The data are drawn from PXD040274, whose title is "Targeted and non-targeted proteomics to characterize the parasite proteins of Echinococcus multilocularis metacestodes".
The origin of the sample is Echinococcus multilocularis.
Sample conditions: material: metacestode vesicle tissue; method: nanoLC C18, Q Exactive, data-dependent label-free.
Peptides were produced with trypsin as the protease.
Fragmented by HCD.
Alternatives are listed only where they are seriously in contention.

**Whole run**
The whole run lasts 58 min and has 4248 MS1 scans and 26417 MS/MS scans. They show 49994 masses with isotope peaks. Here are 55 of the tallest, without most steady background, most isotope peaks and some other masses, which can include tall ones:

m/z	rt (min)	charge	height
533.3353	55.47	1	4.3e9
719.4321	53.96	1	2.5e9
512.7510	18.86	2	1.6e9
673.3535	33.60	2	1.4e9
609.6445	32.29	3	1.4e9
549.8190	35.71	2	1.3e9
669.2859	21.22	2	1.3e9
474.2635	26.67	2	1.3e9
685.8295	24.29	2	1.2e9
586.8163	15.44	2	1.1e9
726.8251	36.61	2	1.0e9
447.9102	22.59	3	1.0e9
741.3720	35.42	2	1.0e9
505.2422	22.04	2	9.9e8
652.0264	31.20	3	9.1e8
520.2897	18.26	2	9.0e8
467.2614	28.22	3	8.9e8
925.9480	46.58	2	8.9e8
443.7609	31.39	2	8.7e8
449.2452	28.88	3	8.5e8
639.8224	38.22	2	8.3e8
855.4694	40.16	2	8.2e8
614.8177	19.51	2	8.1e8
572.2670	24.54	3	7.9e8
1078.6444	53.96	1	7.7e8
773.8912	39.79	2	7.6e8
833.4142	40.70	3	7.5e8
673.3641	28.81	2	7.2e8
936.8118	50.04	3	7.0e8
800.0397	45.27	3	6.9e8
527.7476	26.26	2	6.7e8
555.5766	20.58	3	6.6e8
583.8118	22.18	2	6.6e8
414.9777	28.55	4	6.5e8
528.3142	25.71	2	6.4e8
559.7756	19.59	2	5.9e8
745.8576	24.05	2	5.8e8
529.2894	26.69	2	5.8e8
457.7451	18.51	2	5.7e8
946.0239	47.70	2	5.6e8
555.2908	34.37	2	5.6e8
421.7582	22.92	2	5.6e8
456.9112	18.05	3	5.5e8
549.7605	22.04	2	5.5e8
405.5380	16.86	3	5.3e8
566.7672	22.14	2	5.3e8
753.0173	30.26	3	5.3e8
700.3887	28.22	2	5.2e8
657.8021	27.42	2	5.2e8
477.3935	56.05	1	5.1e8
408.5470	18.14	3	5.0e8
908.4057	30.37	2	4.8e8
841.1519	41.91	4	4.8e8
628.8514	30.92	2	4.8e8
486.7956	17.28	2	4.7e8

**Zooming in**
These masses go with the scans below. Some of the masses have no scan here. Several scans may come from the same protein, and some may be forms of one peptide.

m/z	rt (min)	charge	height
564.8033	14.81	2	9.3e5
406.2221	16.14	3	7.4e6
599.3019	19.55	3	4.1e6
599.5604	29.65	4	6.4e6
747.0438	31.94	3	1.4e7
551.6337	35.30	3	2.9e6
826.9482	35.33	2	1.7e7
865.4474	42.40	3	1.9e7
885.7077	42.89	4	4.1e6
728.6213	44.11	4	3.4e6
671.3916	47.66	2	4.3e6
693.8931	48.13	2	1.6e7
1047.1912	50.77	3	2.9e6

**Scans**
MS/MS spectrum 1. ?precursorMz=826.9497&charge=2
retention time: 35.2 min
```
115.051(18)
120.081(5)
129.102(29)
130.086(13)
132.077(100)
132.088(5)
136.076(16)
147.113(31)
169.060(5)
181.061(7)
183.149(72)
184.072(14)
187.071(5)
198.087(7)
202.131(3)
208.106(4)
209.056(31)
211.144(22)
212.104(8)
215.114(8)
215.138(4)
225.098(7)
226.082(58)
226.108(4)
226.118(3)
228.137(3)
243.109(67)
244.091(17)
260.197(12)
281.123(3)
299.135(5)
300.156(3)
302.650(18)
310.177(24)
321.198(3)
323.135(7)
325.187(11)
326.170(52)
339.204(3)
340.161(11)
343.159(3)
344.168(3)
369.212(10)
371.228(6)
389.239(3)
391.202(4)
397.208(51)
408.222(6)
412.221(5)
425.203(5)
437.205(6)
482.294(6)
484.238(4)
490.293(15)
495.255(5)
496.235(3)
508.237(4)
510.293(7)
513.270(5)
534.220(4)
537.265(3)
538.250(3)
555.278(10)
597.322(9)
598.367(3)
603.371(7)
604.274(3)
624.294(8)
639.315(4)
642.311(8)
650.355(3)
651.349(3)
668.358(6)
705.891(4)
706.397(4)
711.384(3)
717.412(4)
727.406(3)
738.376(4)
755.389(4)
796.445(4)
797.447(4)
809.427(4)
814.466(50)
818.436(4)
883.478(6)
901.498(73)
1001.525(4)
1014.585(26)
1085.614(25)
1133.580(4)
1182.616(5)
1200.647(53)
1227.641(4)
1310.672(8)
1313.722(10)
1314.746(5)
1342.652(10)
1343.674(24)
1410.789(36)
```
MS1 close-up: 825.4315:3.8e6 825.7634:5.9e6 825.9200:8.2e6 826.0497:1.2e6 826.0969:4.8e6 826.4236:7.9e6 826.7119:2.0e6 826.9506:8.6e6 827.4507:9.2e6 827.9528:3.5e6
Putative IDs:
* NQPIDAISPNLTELK | near certain, 99%
Assigned peaks:
| m/z | ion |
|---|---|
| 129.102 | y_1-H2O |
| 130.086 | y_1-NH3 |
| 147.113 | y_1 |
| 183.149 | int(PI-CO) |
| 187.071 | int(DA) |
| 211.144 | int(PI) |
| 212.104 | int(PN) |
| 215.114 | a_2 |
| 215.138 | int(LT) |
| 225.098 | b_2-H2O |
| 226.082 | b_2-NH3 |
| 226.118 | int(QP) |
| 243.109 | b_2 |
| 260.197 | y_2 |
| 281.123 | int(SPN-H2O) |
| 299.135 | int(SPN) |
| 300.156 | int(IDA) |
| 323.135 | b_3-NH3 |
| 325.187 | int(PNL) |
| 326.170 | int(PID) |
| 339.204 | int(QPI) |
| 340.161 | b_3 |
| 369.212 | int(AISP) |
| 371.228 | y_3-H2O |
| 389.239 | y_3 |
| 397.208 | int(PIDA) |
| 412.221 | int(ISPN) |
| 490.293 | y_4 |
| 510.293 | int(PIDAI) |
| 555.278 | int(PNLTE) |
| 597.322 | int(PIDAIS) |
| 603.371 | y_5 |
| 639.315 | b_6 |
| 668.358 | int(PNLTEL) |
| 705.891 | y_13++ |
| 706.397 | y_13++ iso1 |
| 717.412 | y_6 |
| 797.447 | y_7-NH3 |
| 814.466 | y_7 |
| 818.436 | p-NH3++ |
| 901.498 | y_8 |
| 1014.585 | y_9 |
| 1085.614 | y_10 |
| 1200.647 | y_11 |
| 1313.722 | y_12 |
| 1410.789 | y_13 |

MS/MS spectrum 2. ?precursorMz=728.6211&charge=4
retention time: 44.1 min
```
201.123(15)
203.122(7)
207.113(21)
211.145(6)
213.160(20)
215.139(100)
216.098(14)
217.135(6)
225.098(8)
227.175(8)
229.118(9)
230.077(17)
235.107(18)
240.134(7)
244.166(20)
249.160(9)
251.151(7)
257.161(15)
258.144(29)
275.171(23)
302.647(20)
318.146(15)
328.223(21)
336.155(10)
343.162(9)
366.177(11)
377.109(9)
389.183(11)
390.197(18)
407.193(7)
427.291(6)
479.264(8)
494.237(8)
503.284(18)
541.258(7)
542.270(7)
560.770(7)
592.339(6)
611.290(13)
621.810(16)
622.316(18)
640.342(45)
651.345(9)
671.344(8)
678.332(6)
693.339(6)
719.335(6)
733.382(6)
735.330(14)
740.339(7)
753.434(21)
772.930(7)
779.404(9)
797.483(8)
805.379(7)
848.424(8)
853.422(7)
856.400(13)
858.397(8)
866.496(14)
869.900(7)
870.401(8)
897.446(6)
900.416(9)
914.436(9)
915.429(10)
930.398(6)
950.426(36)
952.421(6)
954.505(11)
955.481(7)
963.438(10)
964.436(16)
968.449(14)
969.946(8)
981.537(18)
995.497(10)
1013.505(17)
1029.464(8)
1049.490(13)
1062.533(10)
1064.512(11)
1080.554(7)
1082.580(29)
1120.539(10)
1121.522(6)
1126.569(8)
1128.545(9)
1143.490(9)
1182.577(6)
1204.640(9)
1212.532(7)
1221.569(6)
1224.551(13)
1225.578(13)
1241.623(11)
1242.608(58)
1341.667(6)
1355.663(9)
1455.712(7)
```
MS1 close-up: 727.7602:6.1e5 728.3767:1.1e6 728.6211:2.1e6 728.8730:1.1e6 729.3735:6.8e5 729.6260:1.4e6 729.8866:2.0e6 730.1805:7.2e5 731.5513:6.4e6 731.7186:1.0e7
Putative IDs:
* TLLVVSHDQSFLDNVC[Carbamidomethyl]TDIIHLDQK via the M+1 peak | very likely, 90%
* TLLVVSHDQSFLDN[Deamidated]VC[Carbamidomethyl]TDIIHLDQK | long shot, 5%
The extra dalton could be deamidation or an isotope peak.
Assigned peaks (first sequence):
| m/z | ion |
|---|---|
| 215.139 | b_2 |
| 257.161 | y_2-H2O |
| 258.144 | y_2-NH3 |
| 275.171 | y_2 |
| 328.223 | b_3 |
| 343.162 | int(LDN) |
| 366.177 | int(HLD) |
| 377.109 | int(C[Carbamidomethyl]TD) |
| 390.197 | y_3 |
| 427.291 | b_4 |
| 479.264 | int(DIIH) |
| 494.237 | int(HLDQ) |
| 503.284 | y_4 |
| 621.810 | y_10++ |
| 622.316 | y_10++ iso1 |
| 640.342 | y_5 |
| 671.344 | y_11++ |
| 753.434 | y_6 |
| 866.496 | y_7 |
| 981.537 | y_8 |
| 1080.554 | b_10 |
| 1082.580 | y_9 |
| 1225.578 | y_10-NH3 |
| 1242.608 | y_10 |
| 1341.667 | y_11 |
| 1455.712 | y_12 |

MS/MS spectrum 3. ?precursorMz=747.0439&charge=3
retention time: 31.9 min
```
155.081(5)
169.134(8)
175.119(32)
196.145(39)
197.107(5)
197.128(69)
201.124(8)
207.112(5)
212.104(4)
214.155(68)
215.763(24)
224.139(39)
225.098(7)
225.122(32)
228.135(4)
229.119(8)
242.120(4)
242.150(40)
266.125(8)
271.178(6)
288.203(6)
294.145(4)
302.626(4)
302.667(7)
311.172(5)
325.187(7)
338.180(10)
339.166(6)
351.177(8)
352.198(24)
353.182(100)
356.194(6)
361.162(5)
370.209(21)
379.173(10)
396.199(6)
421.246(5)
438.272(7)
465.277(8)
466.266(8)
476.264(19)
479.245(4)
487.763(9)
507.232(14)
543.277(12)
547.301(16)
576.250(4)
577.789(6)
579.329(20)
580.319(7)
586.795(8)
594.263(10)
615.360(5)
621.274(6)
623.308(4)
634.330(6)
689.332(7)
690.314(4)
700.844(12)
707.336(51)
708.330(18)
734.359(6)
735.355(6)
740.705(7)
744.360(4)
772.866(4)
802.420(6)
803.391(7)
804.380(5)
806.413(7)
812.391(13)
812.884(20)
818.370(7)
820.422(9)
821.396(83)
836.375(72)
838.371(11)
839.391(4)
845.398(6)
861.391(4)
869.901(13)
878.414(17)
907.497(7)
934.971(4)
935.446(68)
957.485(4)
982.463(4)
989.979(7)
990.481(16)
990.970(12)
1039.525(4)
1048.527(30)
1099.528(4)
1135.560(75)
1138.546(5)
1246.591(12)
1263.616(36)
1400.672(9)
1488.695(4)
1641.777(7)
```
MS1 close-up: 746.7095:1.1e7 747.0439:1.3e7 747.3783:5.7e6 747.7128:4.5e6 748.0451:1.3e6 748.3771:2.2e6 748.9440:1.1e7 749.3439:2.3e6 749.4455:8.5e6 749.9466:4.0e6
Putative IDs:
* QLQINPGSHQSLVEC[Carbamidomethyl]AGMIR via the M+1 peak | near certain, 99%
Assigned peaks:
| m/z | ion |
|---|---|
| 155.081 | int(PG) |
| 175.119 | y_1 |
| 201.124 | int(SL) |
| 212.104 | int(NP) |
| 214.155 | a_2 |
| 224.139 | b_2-H2O |
| 225.098 | int(SH) |
| 225.122 | b_2-NH3 |
| 228.135 | int(IN) |
| 229.119 | int(VE) |
| 242.150 | b_2 |
| 266.125 | int(HQ) |
| 271.178 | y_2-NH3 |
| 288.203 | y_2 |
| 325.187 | int(INP) |
| 352.198 | b_3-H2O |
| 353.182 | b_3-NH3 |
| 356.194 | int(QIN) |
| 370.209 | b_3 |
| 379.173 | int(PGSH) |
| 465.277 | b_4-H2O |
| 466.266 | b_4-NH3 |
| 476.264 | y_4 |
| 479.245 | b_9-H2O++ |
| 507.232 | int(PGSHQ) |
| 543.277 | b_10-H2O++ |
| 547.301 | y_5 |
| 579.329 | b_5-H2O |
| 586.795 | b_11-H2O++ |
| 594.263 | int(PGSHQS) |
| 623.308 | y_11-H2O++ |
| 690.314 | y_6-NH3 |
| 700.844 | y_12++ |
| 707.336 | y_6 |
| 735.355 | y_13-H2O++ |
| 740.705 | p-H2O+++ |
| 744.360 | y_13++ |
| 772.866 | y_14++ |
| 812.391 | y_15-H2O++ |
| 812.884 | y_15-NH3++ |
| 818.370 | y_7-H2O |
| 820.422 | b_8-H2O |
| 821.396 | y_15++ |
| 836.375 | y_7 |
| 869.901 | y_16-NH3++ |
| 878.414 | y_16++ |
| 935.446 | y_8 |
| 957.485 | b_9-H2O |
| 989.979 | y_18-H2O++ |
| 990.481 | y_18-NH3++ |
| 1048.527 | y_9 |
| 1135.560 | y_10 |
| 1246.591 | y_11-NH3 |
| 1263.616 | y_11 |
| 1400.672 | y_12 |
| 1641.777 | y_15 |

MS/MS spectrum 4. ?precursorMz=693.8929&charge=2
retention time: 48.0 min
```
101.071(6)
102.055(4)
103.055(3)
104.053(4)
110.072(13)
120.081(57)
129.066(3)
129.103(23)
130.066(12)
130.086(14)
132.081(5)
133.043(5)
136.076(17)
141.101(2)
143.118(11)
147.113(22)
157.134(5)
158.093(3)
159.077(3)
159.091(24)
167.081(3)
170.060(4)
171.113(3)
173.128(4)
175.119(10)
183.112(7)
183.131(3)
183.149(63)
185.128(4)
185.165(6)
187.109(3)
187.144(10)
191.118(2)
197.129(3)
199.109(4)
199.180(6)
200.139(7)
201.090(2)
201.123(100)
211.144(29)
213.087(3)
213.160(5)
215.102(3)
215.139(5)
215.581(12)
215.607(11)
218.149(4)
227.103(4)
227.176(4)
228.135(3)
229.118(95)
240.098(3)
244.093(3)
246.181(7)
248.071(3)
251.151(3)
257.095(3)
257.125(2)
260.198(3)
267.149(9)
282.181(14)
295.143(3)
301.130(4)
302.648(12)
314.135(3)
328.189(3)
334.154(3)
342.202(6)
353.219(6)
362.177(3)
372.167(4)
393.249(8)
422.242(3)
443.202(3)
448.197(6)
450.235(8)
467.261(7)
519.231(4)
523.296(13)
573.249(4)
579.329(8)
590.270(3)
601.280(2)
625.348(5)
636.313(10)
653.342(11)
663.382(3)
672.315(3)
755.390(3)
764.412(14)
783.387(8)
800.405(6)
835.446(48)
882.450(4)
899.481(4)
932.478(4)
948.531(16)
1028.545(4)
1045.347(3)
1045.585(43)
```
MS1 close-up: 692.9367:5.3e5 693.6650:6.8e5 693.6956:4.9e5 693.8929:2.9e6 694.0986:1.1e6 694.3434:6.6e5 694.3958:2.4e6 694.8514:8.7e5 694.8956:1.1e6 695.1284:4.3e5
Putative IDs:
* DLIPLAANWFVK | near certain, 99%
Assigned peaks:
| m/z | ion |
|---|---|
| 120.081 | imm(F) |
| 129.103 | y_1-H2O |
| 130.086 | y_1-NH3 |
| 147.113 | y_1 |
| 157.134 | int(LA-CO) |
| 159.091 | imm(W) |
| 183.149 | int(IP-CO) |
| 185.128 | int(LA) |
| 199.180 | int(LI-CO) |
| 201.123 | a_2 |
| 211.144 | int(IP) |
| 227.176 | int(LI) |
| 229.118 | b_2 |
| 246.181 | y_2 |
| 257.125 | int(AAN) |
| 282.181 | int(PLA) |
| 301.130 | int(NW) |
| 334.154 | int(WF) |
| 342.202 | b_3 |
| 353.219 | int(PLAA) |
| 372.167 | int(ANW) |
| 393.249 | y_3 |
| 443.202 | int(AANW) |
| 448.197 | int(NWF) |
| 467.261 | int(PLAAN) |
| 523.296 | y_9++ |
| 579.329 | y_4 |
| 653.342 | int(PLAANW) |
| 764.412 | y_6 |
| 835.446 | y_7 |
| 948.531 | y_8 |
| 1045.585 | y_9 |

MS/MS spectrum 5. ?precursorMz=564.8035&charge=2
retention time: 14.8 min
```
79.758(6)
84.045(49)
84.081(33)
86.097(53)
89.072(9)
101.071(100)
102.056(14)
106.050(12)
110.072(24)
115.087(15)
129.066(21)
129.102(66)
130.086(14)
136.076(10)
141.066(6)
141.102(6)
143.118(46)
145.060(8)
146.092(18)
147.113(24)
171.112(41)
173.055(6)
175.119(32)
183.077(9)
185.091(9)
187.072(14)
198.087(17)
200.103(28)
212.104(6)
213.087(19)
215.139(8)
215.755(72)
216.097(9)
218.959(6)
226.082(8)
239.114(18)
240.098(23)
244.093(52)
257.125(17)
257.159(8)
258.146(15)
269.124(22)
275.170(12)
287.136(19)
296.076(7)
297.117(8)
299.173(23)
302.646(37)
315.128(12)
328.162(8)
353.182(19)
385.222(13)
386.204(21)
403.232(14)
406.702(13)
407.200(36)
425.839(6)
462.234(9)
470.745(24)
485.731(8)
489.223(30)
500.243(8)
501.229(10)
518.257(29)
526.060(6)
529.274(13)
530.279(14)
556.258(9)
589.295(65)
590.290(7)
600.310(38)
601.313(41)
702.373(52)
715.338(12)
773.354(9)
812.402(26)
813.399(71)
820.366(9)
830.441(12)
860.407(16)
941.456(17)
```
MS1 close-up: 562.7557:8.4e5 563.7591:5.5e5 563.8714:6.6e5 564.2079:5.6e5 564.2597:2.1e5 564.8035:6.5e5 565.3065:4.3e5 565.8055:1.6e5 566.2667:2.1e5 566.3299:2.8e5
Putative IDs:
* VAQQLADQQK | near certain, 99%
Assigned peaks:
| m/z | ion |
|---|---|
| 84.045 | imm(Q-NH3) |
| 84.081 | imm(K-NH3) |
| 86.097 | imm(L/I) |
| 101.071 | imm(Q) |
| 129.102 | y_1-H2O |
| 130.086 | y_1-NH3 |
| 143.118 | a_2 |
| 147.113 | y_1 |
| 171.112 | b_2 |
| 257.159 | y_2-H2O |
| 258.146 | y_2-NH3 |
| 275.170 | y_2 |
| 299.173 | b_3 |
| 328.162 | int(AQQ) |
| 385.222 | y_3-H2O |
| 386.204 | y_3-NH3 |
| 403.232 | y_3 |
| 470.745 | y_8-H2O++ |
| 500.243 | y_4-H2O |
| 501.229 | y_4-NH3 |
| 518.257 | y_4 |
| 589.295 | y_5 |
| 702.373 | y_6 |
| 813.399 | y_7-NH3 |
| 830.441 | y_7 |
| 941.456 | y_8-NH3 |
Probably mixed in: ADGAPDAPQER (2+), giving y_1 175.119, b_2 187.072, b_3 244.093, b_4 315.128, y_4 529.274, y_5 600.310, y_6 715.338

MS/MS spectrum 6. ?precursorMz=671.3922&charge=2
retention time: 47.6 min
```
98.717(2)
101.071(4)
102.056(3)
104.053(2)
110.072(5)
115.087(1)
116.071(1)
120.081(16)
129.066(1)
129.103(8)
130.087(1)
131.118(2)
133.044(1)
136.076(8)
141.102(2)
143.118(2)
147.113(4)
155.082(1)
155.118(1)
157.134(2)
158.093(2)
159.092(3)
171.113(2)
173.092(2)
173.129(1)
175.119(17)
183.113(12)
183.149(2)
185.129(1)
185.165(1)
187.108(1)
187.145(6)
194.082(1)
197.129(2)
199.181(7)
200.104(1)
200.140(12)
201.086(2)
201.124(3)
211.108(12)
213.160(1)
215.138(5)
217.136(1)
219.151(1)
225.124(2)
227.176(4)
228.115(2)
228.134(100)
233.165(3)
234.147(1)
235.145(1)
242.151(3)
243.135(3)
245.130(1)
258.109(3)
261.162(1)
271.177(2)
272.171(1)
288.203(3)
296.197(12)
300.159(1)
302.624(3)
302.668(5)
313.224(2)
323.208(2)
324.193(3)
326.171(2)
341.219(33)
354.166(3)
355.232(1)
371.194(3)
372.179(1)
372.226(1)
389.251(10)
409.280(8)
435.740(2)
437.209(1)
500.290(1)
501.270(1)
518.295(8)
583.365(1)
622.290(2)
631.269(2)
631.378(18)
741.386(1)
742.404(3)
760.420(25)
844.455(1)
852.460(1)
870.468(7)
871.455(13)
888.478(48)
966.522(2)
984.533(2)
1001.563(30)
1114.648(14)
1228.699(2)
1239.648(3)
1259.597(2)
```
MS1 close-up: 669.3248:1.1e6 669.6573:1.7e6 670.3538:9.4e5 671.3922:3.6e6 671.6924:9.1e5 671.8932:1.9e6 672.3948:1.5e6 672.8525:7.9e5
Putative IDs:
* LNLLQELETLR | near certain, 99%
Assigned peaks:
| m/z | ion |
|---|---|
| 101.071 | imm(Q) |
| 102.056 | imm(E) |
| 158.093 | y_1-NH3 |
| 175.119 | y_1 |
| 187.145 | int(TL-CO) |
| 197.129 | int(TL-H2O) |
| 199.181 | int(LL-CO) |
| 200.140 | a_2 |
| 211.108 | b_2-NH3 |
| 215.138 | int(TL) |
| 225.124 | int(EL-H2O) |
| 227.176 | int(LL) |
| 228.134 | b_2 |
| 242.151 | int(LQ) |
| 243.135 | int(EL) |
| 258.109 | int(QE) |
| 271.177 | y_2-NH3 |
| 288.203 | y_2 |
| 313.224 | a_3 |
| 323.208 | b_3-H2O |
| 324.193 | b_3-NH3 |
| 341.219 | b_3 |
| 354.166 | int(ELE-H2O) |
| 355.232 | int(LLQ) |
| 371.194 | int(LQE) |
| 372.179 | int(ELE) |
| 372.226 | y_3-NH3 |
| 389.251 | y_3 |
| 435.740 | y_7-H2O++ |
| 501.270 | y_4-NH3 |
| 518.295 | y_4 |
| 631.378 | y_5 |
| 742.404 | y_6-H2O |
| 760.420 | y_6 |
| 870.468 | y_7-H2O |
| 871.455 | y_7-NH3 |
| 888.478 | y_7 |
| 984.533 | y_8-NH3 |
| 1001.563 | y_8 |
| 1114.648 | y_9 |
| 1228.699 | y_10 |

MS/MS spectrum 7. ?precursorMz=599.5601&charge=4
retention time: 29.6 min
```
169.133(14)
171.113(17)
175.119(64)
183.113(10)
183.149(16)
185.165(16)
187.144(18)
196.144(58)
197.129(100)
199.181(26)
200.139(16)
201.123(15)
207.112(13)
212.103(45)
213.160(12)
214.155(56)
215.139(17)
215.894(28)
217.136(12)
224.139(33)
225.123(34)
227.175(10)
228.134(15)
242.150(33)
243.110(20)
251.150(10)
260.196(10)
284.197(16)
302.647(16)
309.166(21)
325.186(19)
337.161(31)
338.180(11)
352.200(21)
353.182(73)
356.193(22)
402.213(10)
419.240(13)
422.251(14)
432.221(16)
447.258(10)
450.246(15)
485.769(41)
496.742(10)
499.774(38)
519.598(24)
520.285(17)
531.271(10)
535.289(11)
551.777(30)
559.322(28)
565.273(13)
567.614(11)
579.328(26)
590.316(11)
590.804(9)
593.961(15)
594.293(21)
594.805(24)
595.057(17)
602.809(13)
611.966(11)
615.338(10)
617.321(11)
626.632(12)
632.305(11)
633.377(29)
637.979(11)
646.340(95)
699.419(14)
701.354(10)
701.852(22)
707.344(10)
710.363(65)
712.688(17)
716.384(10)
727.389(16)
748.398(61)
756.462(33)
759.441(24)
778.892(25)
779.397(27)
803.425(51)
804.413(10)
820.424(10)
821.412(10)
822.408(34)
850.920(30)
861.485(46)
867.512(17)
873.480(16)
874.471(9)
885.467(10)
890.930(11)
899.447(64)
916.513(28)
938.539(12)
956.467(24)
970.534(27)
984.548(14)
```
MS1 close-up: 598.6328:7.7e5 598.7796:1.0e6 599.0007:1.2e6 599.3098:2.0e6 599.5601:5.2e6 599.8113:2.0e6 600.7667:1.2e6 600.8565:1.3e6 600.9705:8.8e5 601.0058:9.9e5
Putative IDs:
* QLQINPGSHQSLVEC[Carbamidomethyl]AGMIRR via the M+1 peak | near certain, 99%
Assigned peaks:
| m/z | ion |
|---|---|
| 175.119 | y_1 |
| 214.155 | a_2 |
| 224.139 | b_2-H2O |
| 225.123 | b_2-NH3 |
| 242.150 | b_2 |
| 325.186 | int(INP) |
| 353.182 | b_3-NH3 |
| 356.193 | int(QIN) |
| 402.213 | y_10+++ |
| 432.221 | y_7++ |
| 496.742 | y_8++ |
| 519.598 | y_13+++ |
| 567.614 | y_15+++ |
| 579.328 | b_5-H2O |
| 594.805 | p-H2O++++ |
| 595.057 | p-NH3++++ |
| 615.338 | y_5-NH3 |
| 637.979 | y_17+++ |
| 646.340 | y_11++ |
| 701.354 | y_12-H2O++ |
| 701.852 | y_12-NH3++ |
| 710.363 | y_12++ |
| 778.892 | y_13++ |
| 779.397 | y_13++ iso1 |
| 820.424 | b_8-H2O |
| 821.412 | b_8-NH3 |
| 822.408 | y_14++ |
| 850.920 | y_15++ |
| 890.930 | y_16-NH3++ |
| 899.447 | y_16++ |
| 956.467 | y_17++ |

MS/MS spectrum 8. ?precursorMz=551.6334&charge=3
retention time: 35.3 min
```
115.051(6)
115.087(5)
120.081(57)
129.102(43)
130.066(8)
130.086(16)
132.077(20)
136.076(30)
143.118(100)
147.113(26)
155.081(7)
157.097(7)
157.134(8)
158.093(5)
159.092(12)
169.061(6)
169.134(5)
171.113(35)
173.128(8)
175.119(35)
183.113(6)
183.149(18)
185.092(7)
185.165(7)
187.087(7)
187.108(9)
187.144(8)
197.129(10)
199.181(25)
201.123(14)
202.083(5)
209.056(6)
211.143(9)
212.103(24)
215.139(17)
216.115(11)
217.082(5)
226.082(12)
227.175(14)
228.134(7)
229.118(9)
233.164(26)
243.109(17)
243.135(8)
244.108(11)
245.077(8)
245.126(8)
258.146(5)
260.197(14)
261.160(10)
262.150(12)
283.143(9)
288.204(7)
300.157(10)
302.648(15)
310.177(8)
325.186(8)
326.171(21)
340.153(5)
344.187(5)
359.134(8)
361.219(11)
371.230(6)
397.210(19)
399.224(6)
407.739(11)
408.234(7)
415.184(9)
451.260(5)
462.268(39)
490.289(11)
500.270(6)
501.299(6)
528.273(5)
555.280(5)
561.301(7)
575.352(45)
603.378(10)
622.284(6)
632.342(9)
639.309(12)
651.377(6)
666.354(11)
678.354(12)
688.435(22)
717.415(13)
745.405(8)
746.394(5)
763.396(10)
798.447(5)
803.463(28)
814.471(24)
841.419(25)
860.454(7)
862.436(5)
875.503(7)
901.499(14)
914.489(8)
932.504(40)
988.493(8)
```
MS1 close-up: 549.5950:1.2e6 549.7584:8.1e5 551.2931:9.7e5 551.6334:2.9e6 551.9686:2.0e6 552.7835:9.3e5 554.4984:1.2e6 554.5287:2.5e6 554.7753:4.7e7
Same neutral mass as scan 1, at another charge and at about the same time. The peaks in common include that scan's b_6, y_1, y_2, y_4, y_5, y_6, y_7 and y_8.
Putative IDs:
* NQPIDAISPNLTELK | very likely, 90%
Assigned peaks:
| m/z | ion |
|---|---|
| 129.102 | y_1-H2O |
| 130.086 | y_1-NH3 |
| 147.113 | y_1 |
| 226.082 | b_2-NH3 |
| 243.109 | b_2 |
| 260.197 | y_2 |
| 371.230 | y_3-H2O |
| 399.224 | y_7-NH3++ |
| 407.739 | y_7++ |
| 451.260 | y_8++ |
| 490.289 | y_4 |
| 603.378 | y_5 |
| 622.284 | b_6-NH3 |
| 639.309 | b_6 |
| 717.415 | y_6 |
| 814.471 | y_7 |
| 901.499 | y_8 |
Probably mixed in: GIEDLLTVSR (2+), giving b_2 171.113, y_1 175.119, y_2 262.150, b_3 300.157, y_3 361.219, b_4 415.184, y_4 462.268, y_5 575.352, y_6 688.435, y_7 803.463, y_8 932.504

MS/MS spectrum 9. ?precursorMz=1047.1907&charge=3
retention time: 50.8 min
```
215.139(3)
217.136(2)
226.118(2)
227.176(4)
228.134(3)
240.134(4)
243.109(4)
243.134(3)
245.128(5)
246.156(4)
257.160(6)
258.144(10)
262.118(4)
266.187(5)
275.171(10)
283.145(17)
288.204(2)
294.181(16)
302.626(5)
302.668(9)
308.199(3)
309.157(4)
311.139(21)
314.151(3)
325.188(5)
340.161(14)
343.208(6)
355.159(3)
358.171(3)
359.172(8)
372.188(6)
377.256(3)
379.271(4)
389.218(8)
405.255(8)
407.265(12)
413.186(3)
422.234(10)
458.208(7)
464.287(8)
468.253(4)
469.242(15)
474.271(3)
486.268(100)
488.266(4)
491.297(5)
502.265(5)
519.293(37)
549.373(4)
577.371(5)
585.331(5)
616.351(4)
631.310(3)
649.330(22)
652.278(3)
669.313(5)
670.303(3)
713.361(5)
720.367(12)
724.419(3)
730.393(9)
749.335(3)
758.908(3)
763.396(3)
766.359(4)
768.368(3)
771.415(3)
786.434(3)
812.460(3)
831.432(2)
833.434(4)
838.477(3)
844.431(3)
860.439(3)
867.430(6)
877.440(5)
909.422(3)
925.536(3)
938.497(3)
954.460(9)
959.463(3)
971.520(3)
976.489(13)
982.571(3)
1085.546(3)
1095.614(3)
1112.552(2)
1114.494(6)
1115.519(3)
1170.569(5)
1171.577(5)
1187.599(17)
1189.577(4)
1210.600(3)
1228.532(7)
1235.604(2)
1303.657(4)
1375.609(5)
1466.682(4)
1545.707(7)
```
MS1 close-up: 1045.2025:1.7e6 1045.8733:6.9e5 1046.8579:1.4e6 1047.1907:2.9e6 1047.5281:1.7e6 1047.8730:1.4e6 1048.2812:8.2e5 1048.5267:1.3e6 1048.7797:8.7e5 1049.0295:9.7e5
Putative IDs:
* FYFPNPPPLNPPVLGLFNC[Carbamidomethyl]SFAYPNQK via the M+1 peak | very likely, 95%
Assigned peaks:
| m/z | ion |
|---|---|
| 228.134 | int(LN) |
| 243.109 | int(NQ) |
| 245.128 | int(FP) |
| 257.160 | y_2-H2O |
| 258.144 | y_2-NH3 |
| 262.118 | int(FN) |
| 275.171 | y_2 |
| 283.145 | a_2 |
| 294.181 | int(PPV) |
| 308.199 | int(PPL) |
| 309.157 | int(PNP) |
| 311.139 | b_2 |
| 325.188 | int(PLN) |
| 340.161 | int(PNQ) |
| 359.172 | int(FPN) |
| 372.188 | y_3-NH3 |
| 389.218 | y_3 |
| 407.265 | int(PPVL) |
| 458.208 | b_3 |
| 464.287 | int(PPVLG) |
| 468.253 | y_4-H2O |
| 469.242 | y_4-NH3 |
| 486.268 | y_4 |
| 519.293 | int(PPPLN) |
| 577.371 | int(PPVLGL) |
| 649.330 | y_5 |
| 652.278 | b_5-NH3 |
| 669.313 | b_5 |
| 720.367 | y_6 |
| 749.335 | b_6-NH3 |
| 766.359 | b_6 |
| 867.430 | y_7 |
| 954.460 | y_8 |
| 976.489 | y_17++ |
| 1114.494 | y_9 |
| 1170.569 | b_10-NH3 |
| 1171.577 | b_10-NH3 iso1 |
| 1187.599 | b_10 |
| 1228.532 | y_10 |
| 1375.609 | y_11 |
| 1545.707 | y_13 |

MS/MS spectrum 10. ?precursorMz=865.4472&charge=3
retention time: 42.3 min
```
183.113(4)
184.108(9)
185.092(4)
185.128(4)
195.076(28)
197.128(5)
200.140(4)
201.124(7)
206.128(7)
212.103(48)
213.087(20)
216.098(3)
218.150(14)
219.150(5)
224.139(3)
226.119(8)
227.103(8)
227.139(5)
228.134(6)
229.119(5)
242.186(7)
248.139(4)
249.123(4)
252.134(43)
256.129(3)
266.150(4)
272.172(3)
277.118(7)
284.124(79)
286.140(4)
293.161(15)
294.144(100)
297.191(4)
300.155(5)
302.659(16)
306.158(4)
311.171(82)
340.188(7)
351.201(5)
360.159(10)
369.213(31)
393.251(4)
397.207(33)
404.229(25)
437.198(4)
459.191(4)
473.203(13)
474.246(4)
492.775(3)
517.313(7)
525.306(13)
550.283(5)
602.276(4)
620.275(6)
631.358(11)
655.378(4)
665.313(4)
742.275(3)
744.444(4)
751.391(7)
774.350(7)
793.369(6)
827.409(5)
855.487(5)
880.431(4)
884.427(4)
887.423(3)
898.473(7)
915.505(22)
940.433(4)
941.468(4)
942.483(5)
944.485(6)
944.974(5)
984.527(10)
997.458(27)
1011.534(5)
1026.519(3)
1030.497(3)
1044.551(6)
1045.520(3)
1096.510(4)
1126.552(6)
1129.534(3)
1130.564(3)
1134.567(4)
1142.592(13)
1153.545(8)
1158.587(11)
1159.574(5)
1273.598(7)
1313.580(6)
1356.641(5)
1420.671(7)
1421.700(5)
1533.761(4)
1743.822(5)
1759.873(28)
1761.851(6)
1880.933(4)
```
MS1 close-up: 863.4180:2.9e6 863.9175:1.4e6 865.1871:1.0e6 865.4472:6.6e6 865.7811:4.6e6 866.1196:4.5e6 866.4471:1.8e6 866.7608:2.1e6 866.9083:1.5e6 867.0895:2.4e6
Putative IDs:
* NPVPDALKPELFDNEGNLNIWAK | near certain, 99%
Assigned peaks:
| m/z | ion |
|---|---|
| 184.108 | a_2 |
| 185.092 | int(PD-CO) |
| 185.128 | int(AL) |
| 195.076 | b_2-NH3 |
| 197.128 | int(PV) |
| 200.140 | y_2-H2O |
| 201.124 | y_2-NH3 |
| 212.103 | b_2 |
| 213.087 | int(PD) |
| 218.150 | y_2 |
| 227.103 | int(PE) |
| 228.134 | int(NL) |
| 242.186 | int(LK) |
| 284.124 | int(PDA) |
| 293.161 | b_3-H2O |
| 294.144 | b_3-NH3 |
| 300.155 | int(DAL) |
| 311.171 | b_3 |
| 340.188 | int(PEL) |
| 397.207 | int(PDAL) |
| 404.229 | y_3 |
| 517.313 | y_4 |
| 525.306 | int(PDALK) |
| 631.358 | y_5 |
| 744.444 | y_6 |
| 880.431 | y_15++ |
| 898.473 | y_8-NH3 |
| 915.505 | y_8 |
| 944.485 | y_16++ |
| 1026.519 | y_9-H2O |
| 1030.497 | b_19-H2O++ |
| 1044.551 | y_9 |
| 1142.592 | y_20++ |
| 1158.587 | y_10 |
| 1273.598 | y_11 |
| 1420.671 | y_12 |
| 1533.761 | y_13 |
| 1759.873 | y_15 |

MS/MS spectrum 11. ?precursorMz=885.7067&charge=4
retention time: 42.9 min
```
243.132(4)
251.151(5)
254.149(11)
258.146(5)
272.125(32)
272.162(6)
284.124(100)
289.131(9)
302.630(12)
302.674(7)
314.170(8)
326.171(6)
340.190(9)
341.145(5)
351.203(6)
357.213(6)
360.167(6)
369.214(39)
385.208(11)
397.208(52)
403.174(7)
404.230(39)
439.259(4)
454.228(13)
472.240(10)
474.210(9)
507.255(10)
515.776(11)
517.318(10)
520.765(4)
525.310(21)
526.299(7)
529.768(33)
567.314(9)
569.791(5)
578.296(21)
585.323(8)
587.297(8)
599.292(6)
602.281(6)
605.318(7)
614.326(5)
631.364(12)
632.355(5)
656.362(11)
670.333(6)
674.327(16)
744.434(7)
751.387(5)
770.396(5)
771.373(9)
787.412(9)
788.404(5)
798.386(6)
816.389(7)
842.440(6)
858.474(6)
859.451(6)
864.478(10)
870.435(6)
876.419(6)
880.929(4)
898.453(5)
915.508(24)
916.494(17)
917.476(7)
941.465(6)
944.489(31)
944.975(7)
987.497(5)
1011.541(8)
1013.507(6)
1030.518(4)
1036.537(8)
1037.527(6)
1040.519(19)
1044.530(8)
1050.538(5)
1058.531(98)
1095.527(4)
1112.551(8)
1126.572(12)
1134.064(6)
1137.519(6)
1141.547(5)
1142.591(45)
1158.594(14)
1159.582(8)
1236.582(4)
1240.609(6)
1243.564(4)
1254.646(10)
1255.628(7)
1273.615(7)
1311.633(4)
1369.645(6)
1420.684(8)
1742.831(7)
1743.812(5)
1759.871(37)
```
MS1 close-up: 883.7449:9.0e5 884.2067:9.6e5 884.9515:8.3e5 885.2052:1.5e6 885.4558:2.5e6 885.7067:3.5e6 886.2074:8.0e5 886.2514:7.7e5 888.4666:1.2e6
Putative IDs:
* AAELSLAC[Carbamidomethyl]KNPVPDALKPELFDNEGNLNIWAK via the M+2 peak | near certain, 99%
Assigned peaks:
| m/z | ion |
|---|---|
| 243.132 | int(EL) |
| 254.149 | int(SLA-H2O) |
| 272.125 | b_3 |
| 272.162 | int(SLA) |
| 284.124 | int(PDA) |
| 289.131 | int(C[Carbamidomethyl]K) |
| 314.170 | int(AEL) |
| 357.213 | a_4 |
| 360.167 | int(AC[Carbamidomethyl]K) |
| 385.208 | b_4 |
| 397.208 | int(PDAL) |
| 403.174 | int(C[Carbamidomethyl]KN) |
| 404.230 | y_3 |
| 454.228 | b_5-H2O |
| 472.240 | b_5 |
| 474.210 | int(AC[Carbamidomethyl]KN) |
| 517.318 | y_4 |
| 520.765 | b_10-H2O++ |
| 529.768 | b_10++ |
| 567.314 | b_6-H2O |
| 569.791 | b_11-NH3++ |
| 578.296 | b_11++ |
| 585.323 | b_6 |
| 602.281 | int(PELFD) |
| 614.326 | y_5-NH3 |
| 631.364 | y_5 |
| 656.362 | b_7 |
| 744.434 | y_6 |
| 798.386 | b_8-H2O |
| 816.389 | b_8 |
| 858.474 | y_7 |
| 915.508 | y_8 |
| 916.494 | a_9 |
| 944.489 | b_9 |
| 1036.537 | y_18++ |
| 1040.519 | b_10-H2O |
| 1044.530 | y_9 |
| 1058.531 | b_10 |
| 1134.064 | y_20-NH3++ |
| 1141.547 | y_10-NH3 |
| 1142.591 | y_20++ |
| 1158.594 | y_10 |
| 1254.646 | b_12 |
| 1255.628 | y_11-H2O |
| 1273.615 | y_11 |
| 1420.684 | y_12 |
| 1742.831 | y_15-NH3 |
| 1759.871 | y_15 |

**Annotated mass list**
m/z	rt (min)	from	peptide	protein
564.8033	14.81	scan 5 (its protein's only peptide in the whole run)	VAQQLADQQK	Spectrin alpha actinin (A0A068Y4F3) (rests on one peptide)
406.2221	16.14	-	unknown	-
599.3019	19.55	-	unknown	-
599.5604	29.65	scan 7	QLQINPGSHQSLVEC[Carbamidomethyl]AGMIRR via the M+1 peak	Pseudouridine metabolizing bifunctional protein (A0A068YDK4)
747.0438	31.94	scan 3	QLQINPGSHQSLVEC[Carbamidomethyl]AGMIR via the M+1 peak	Pseudouridine metabolizing bifunctional protein (A0A068YDK4)
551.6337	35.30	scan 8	NQPIDAISPNLTELK	Pseudouridine metabolizing bifunctional protein (A0A068YDK4)
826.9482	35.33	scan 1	NQPIDAISPNLTELK	Pseudouridine metabolizing bifunctional protein (A0A068YDK4)
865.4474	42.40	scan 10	NPVPDALKPELFDNEGNLNIWAK	Pseudouridine metabolizing bifunctional protein (A0A068YDK4)
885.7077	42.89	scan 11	AAELSLAC[Carbamidomethyl]KNPVPDALKPELFDNEGNLNIWAK via the M+2 peak	Pseudouridine metabolizing bifunctional protein (A0A068YDK4)
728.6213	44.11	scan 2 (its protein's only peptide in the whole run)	TLLVVSHDQSFLDNVC[Carbamidomethyl]TDIIHLDQK via the M+1 peak	ATP binding cassette sub family F (A0A068Y475) (rests on one peptide)
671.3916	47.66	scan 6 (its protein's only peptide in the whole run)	LNLLQELETLR	ATP binding cassette sub family F (A0A068Y475) (rests on one peptide)
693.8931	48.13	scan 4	DLIPLAANWFVK	Pseudouridine metabolizing bifunctional protein (A0A068YDK4)
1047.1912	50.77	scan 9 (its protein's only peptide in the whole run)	FYFPNPPPLNPPVLGLFNC[Carbamidomethyl]SFAYPNQK via the M+1 peak	ATP binding cassette sub family F (A0A068Y475) (rests on one peptide)

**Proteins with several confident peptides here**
- Scans 1, 3, 4, 7, 8, 10 and 11: 6 peptides of Pseudouridine metabolizing bifunctional protein (EmuJ_001035600, A0A068YDK4). These scans cover residues 542-556, 566-598 and 660-691 of its 698 residues.
- Scans 2, 6 and 9: 3 peptides of ATP binding cassette sub family F (EmuJ_000523700, A0A068Y475). These scans cover residues 492-502, 605-629 and 721-747 of its 962 residues.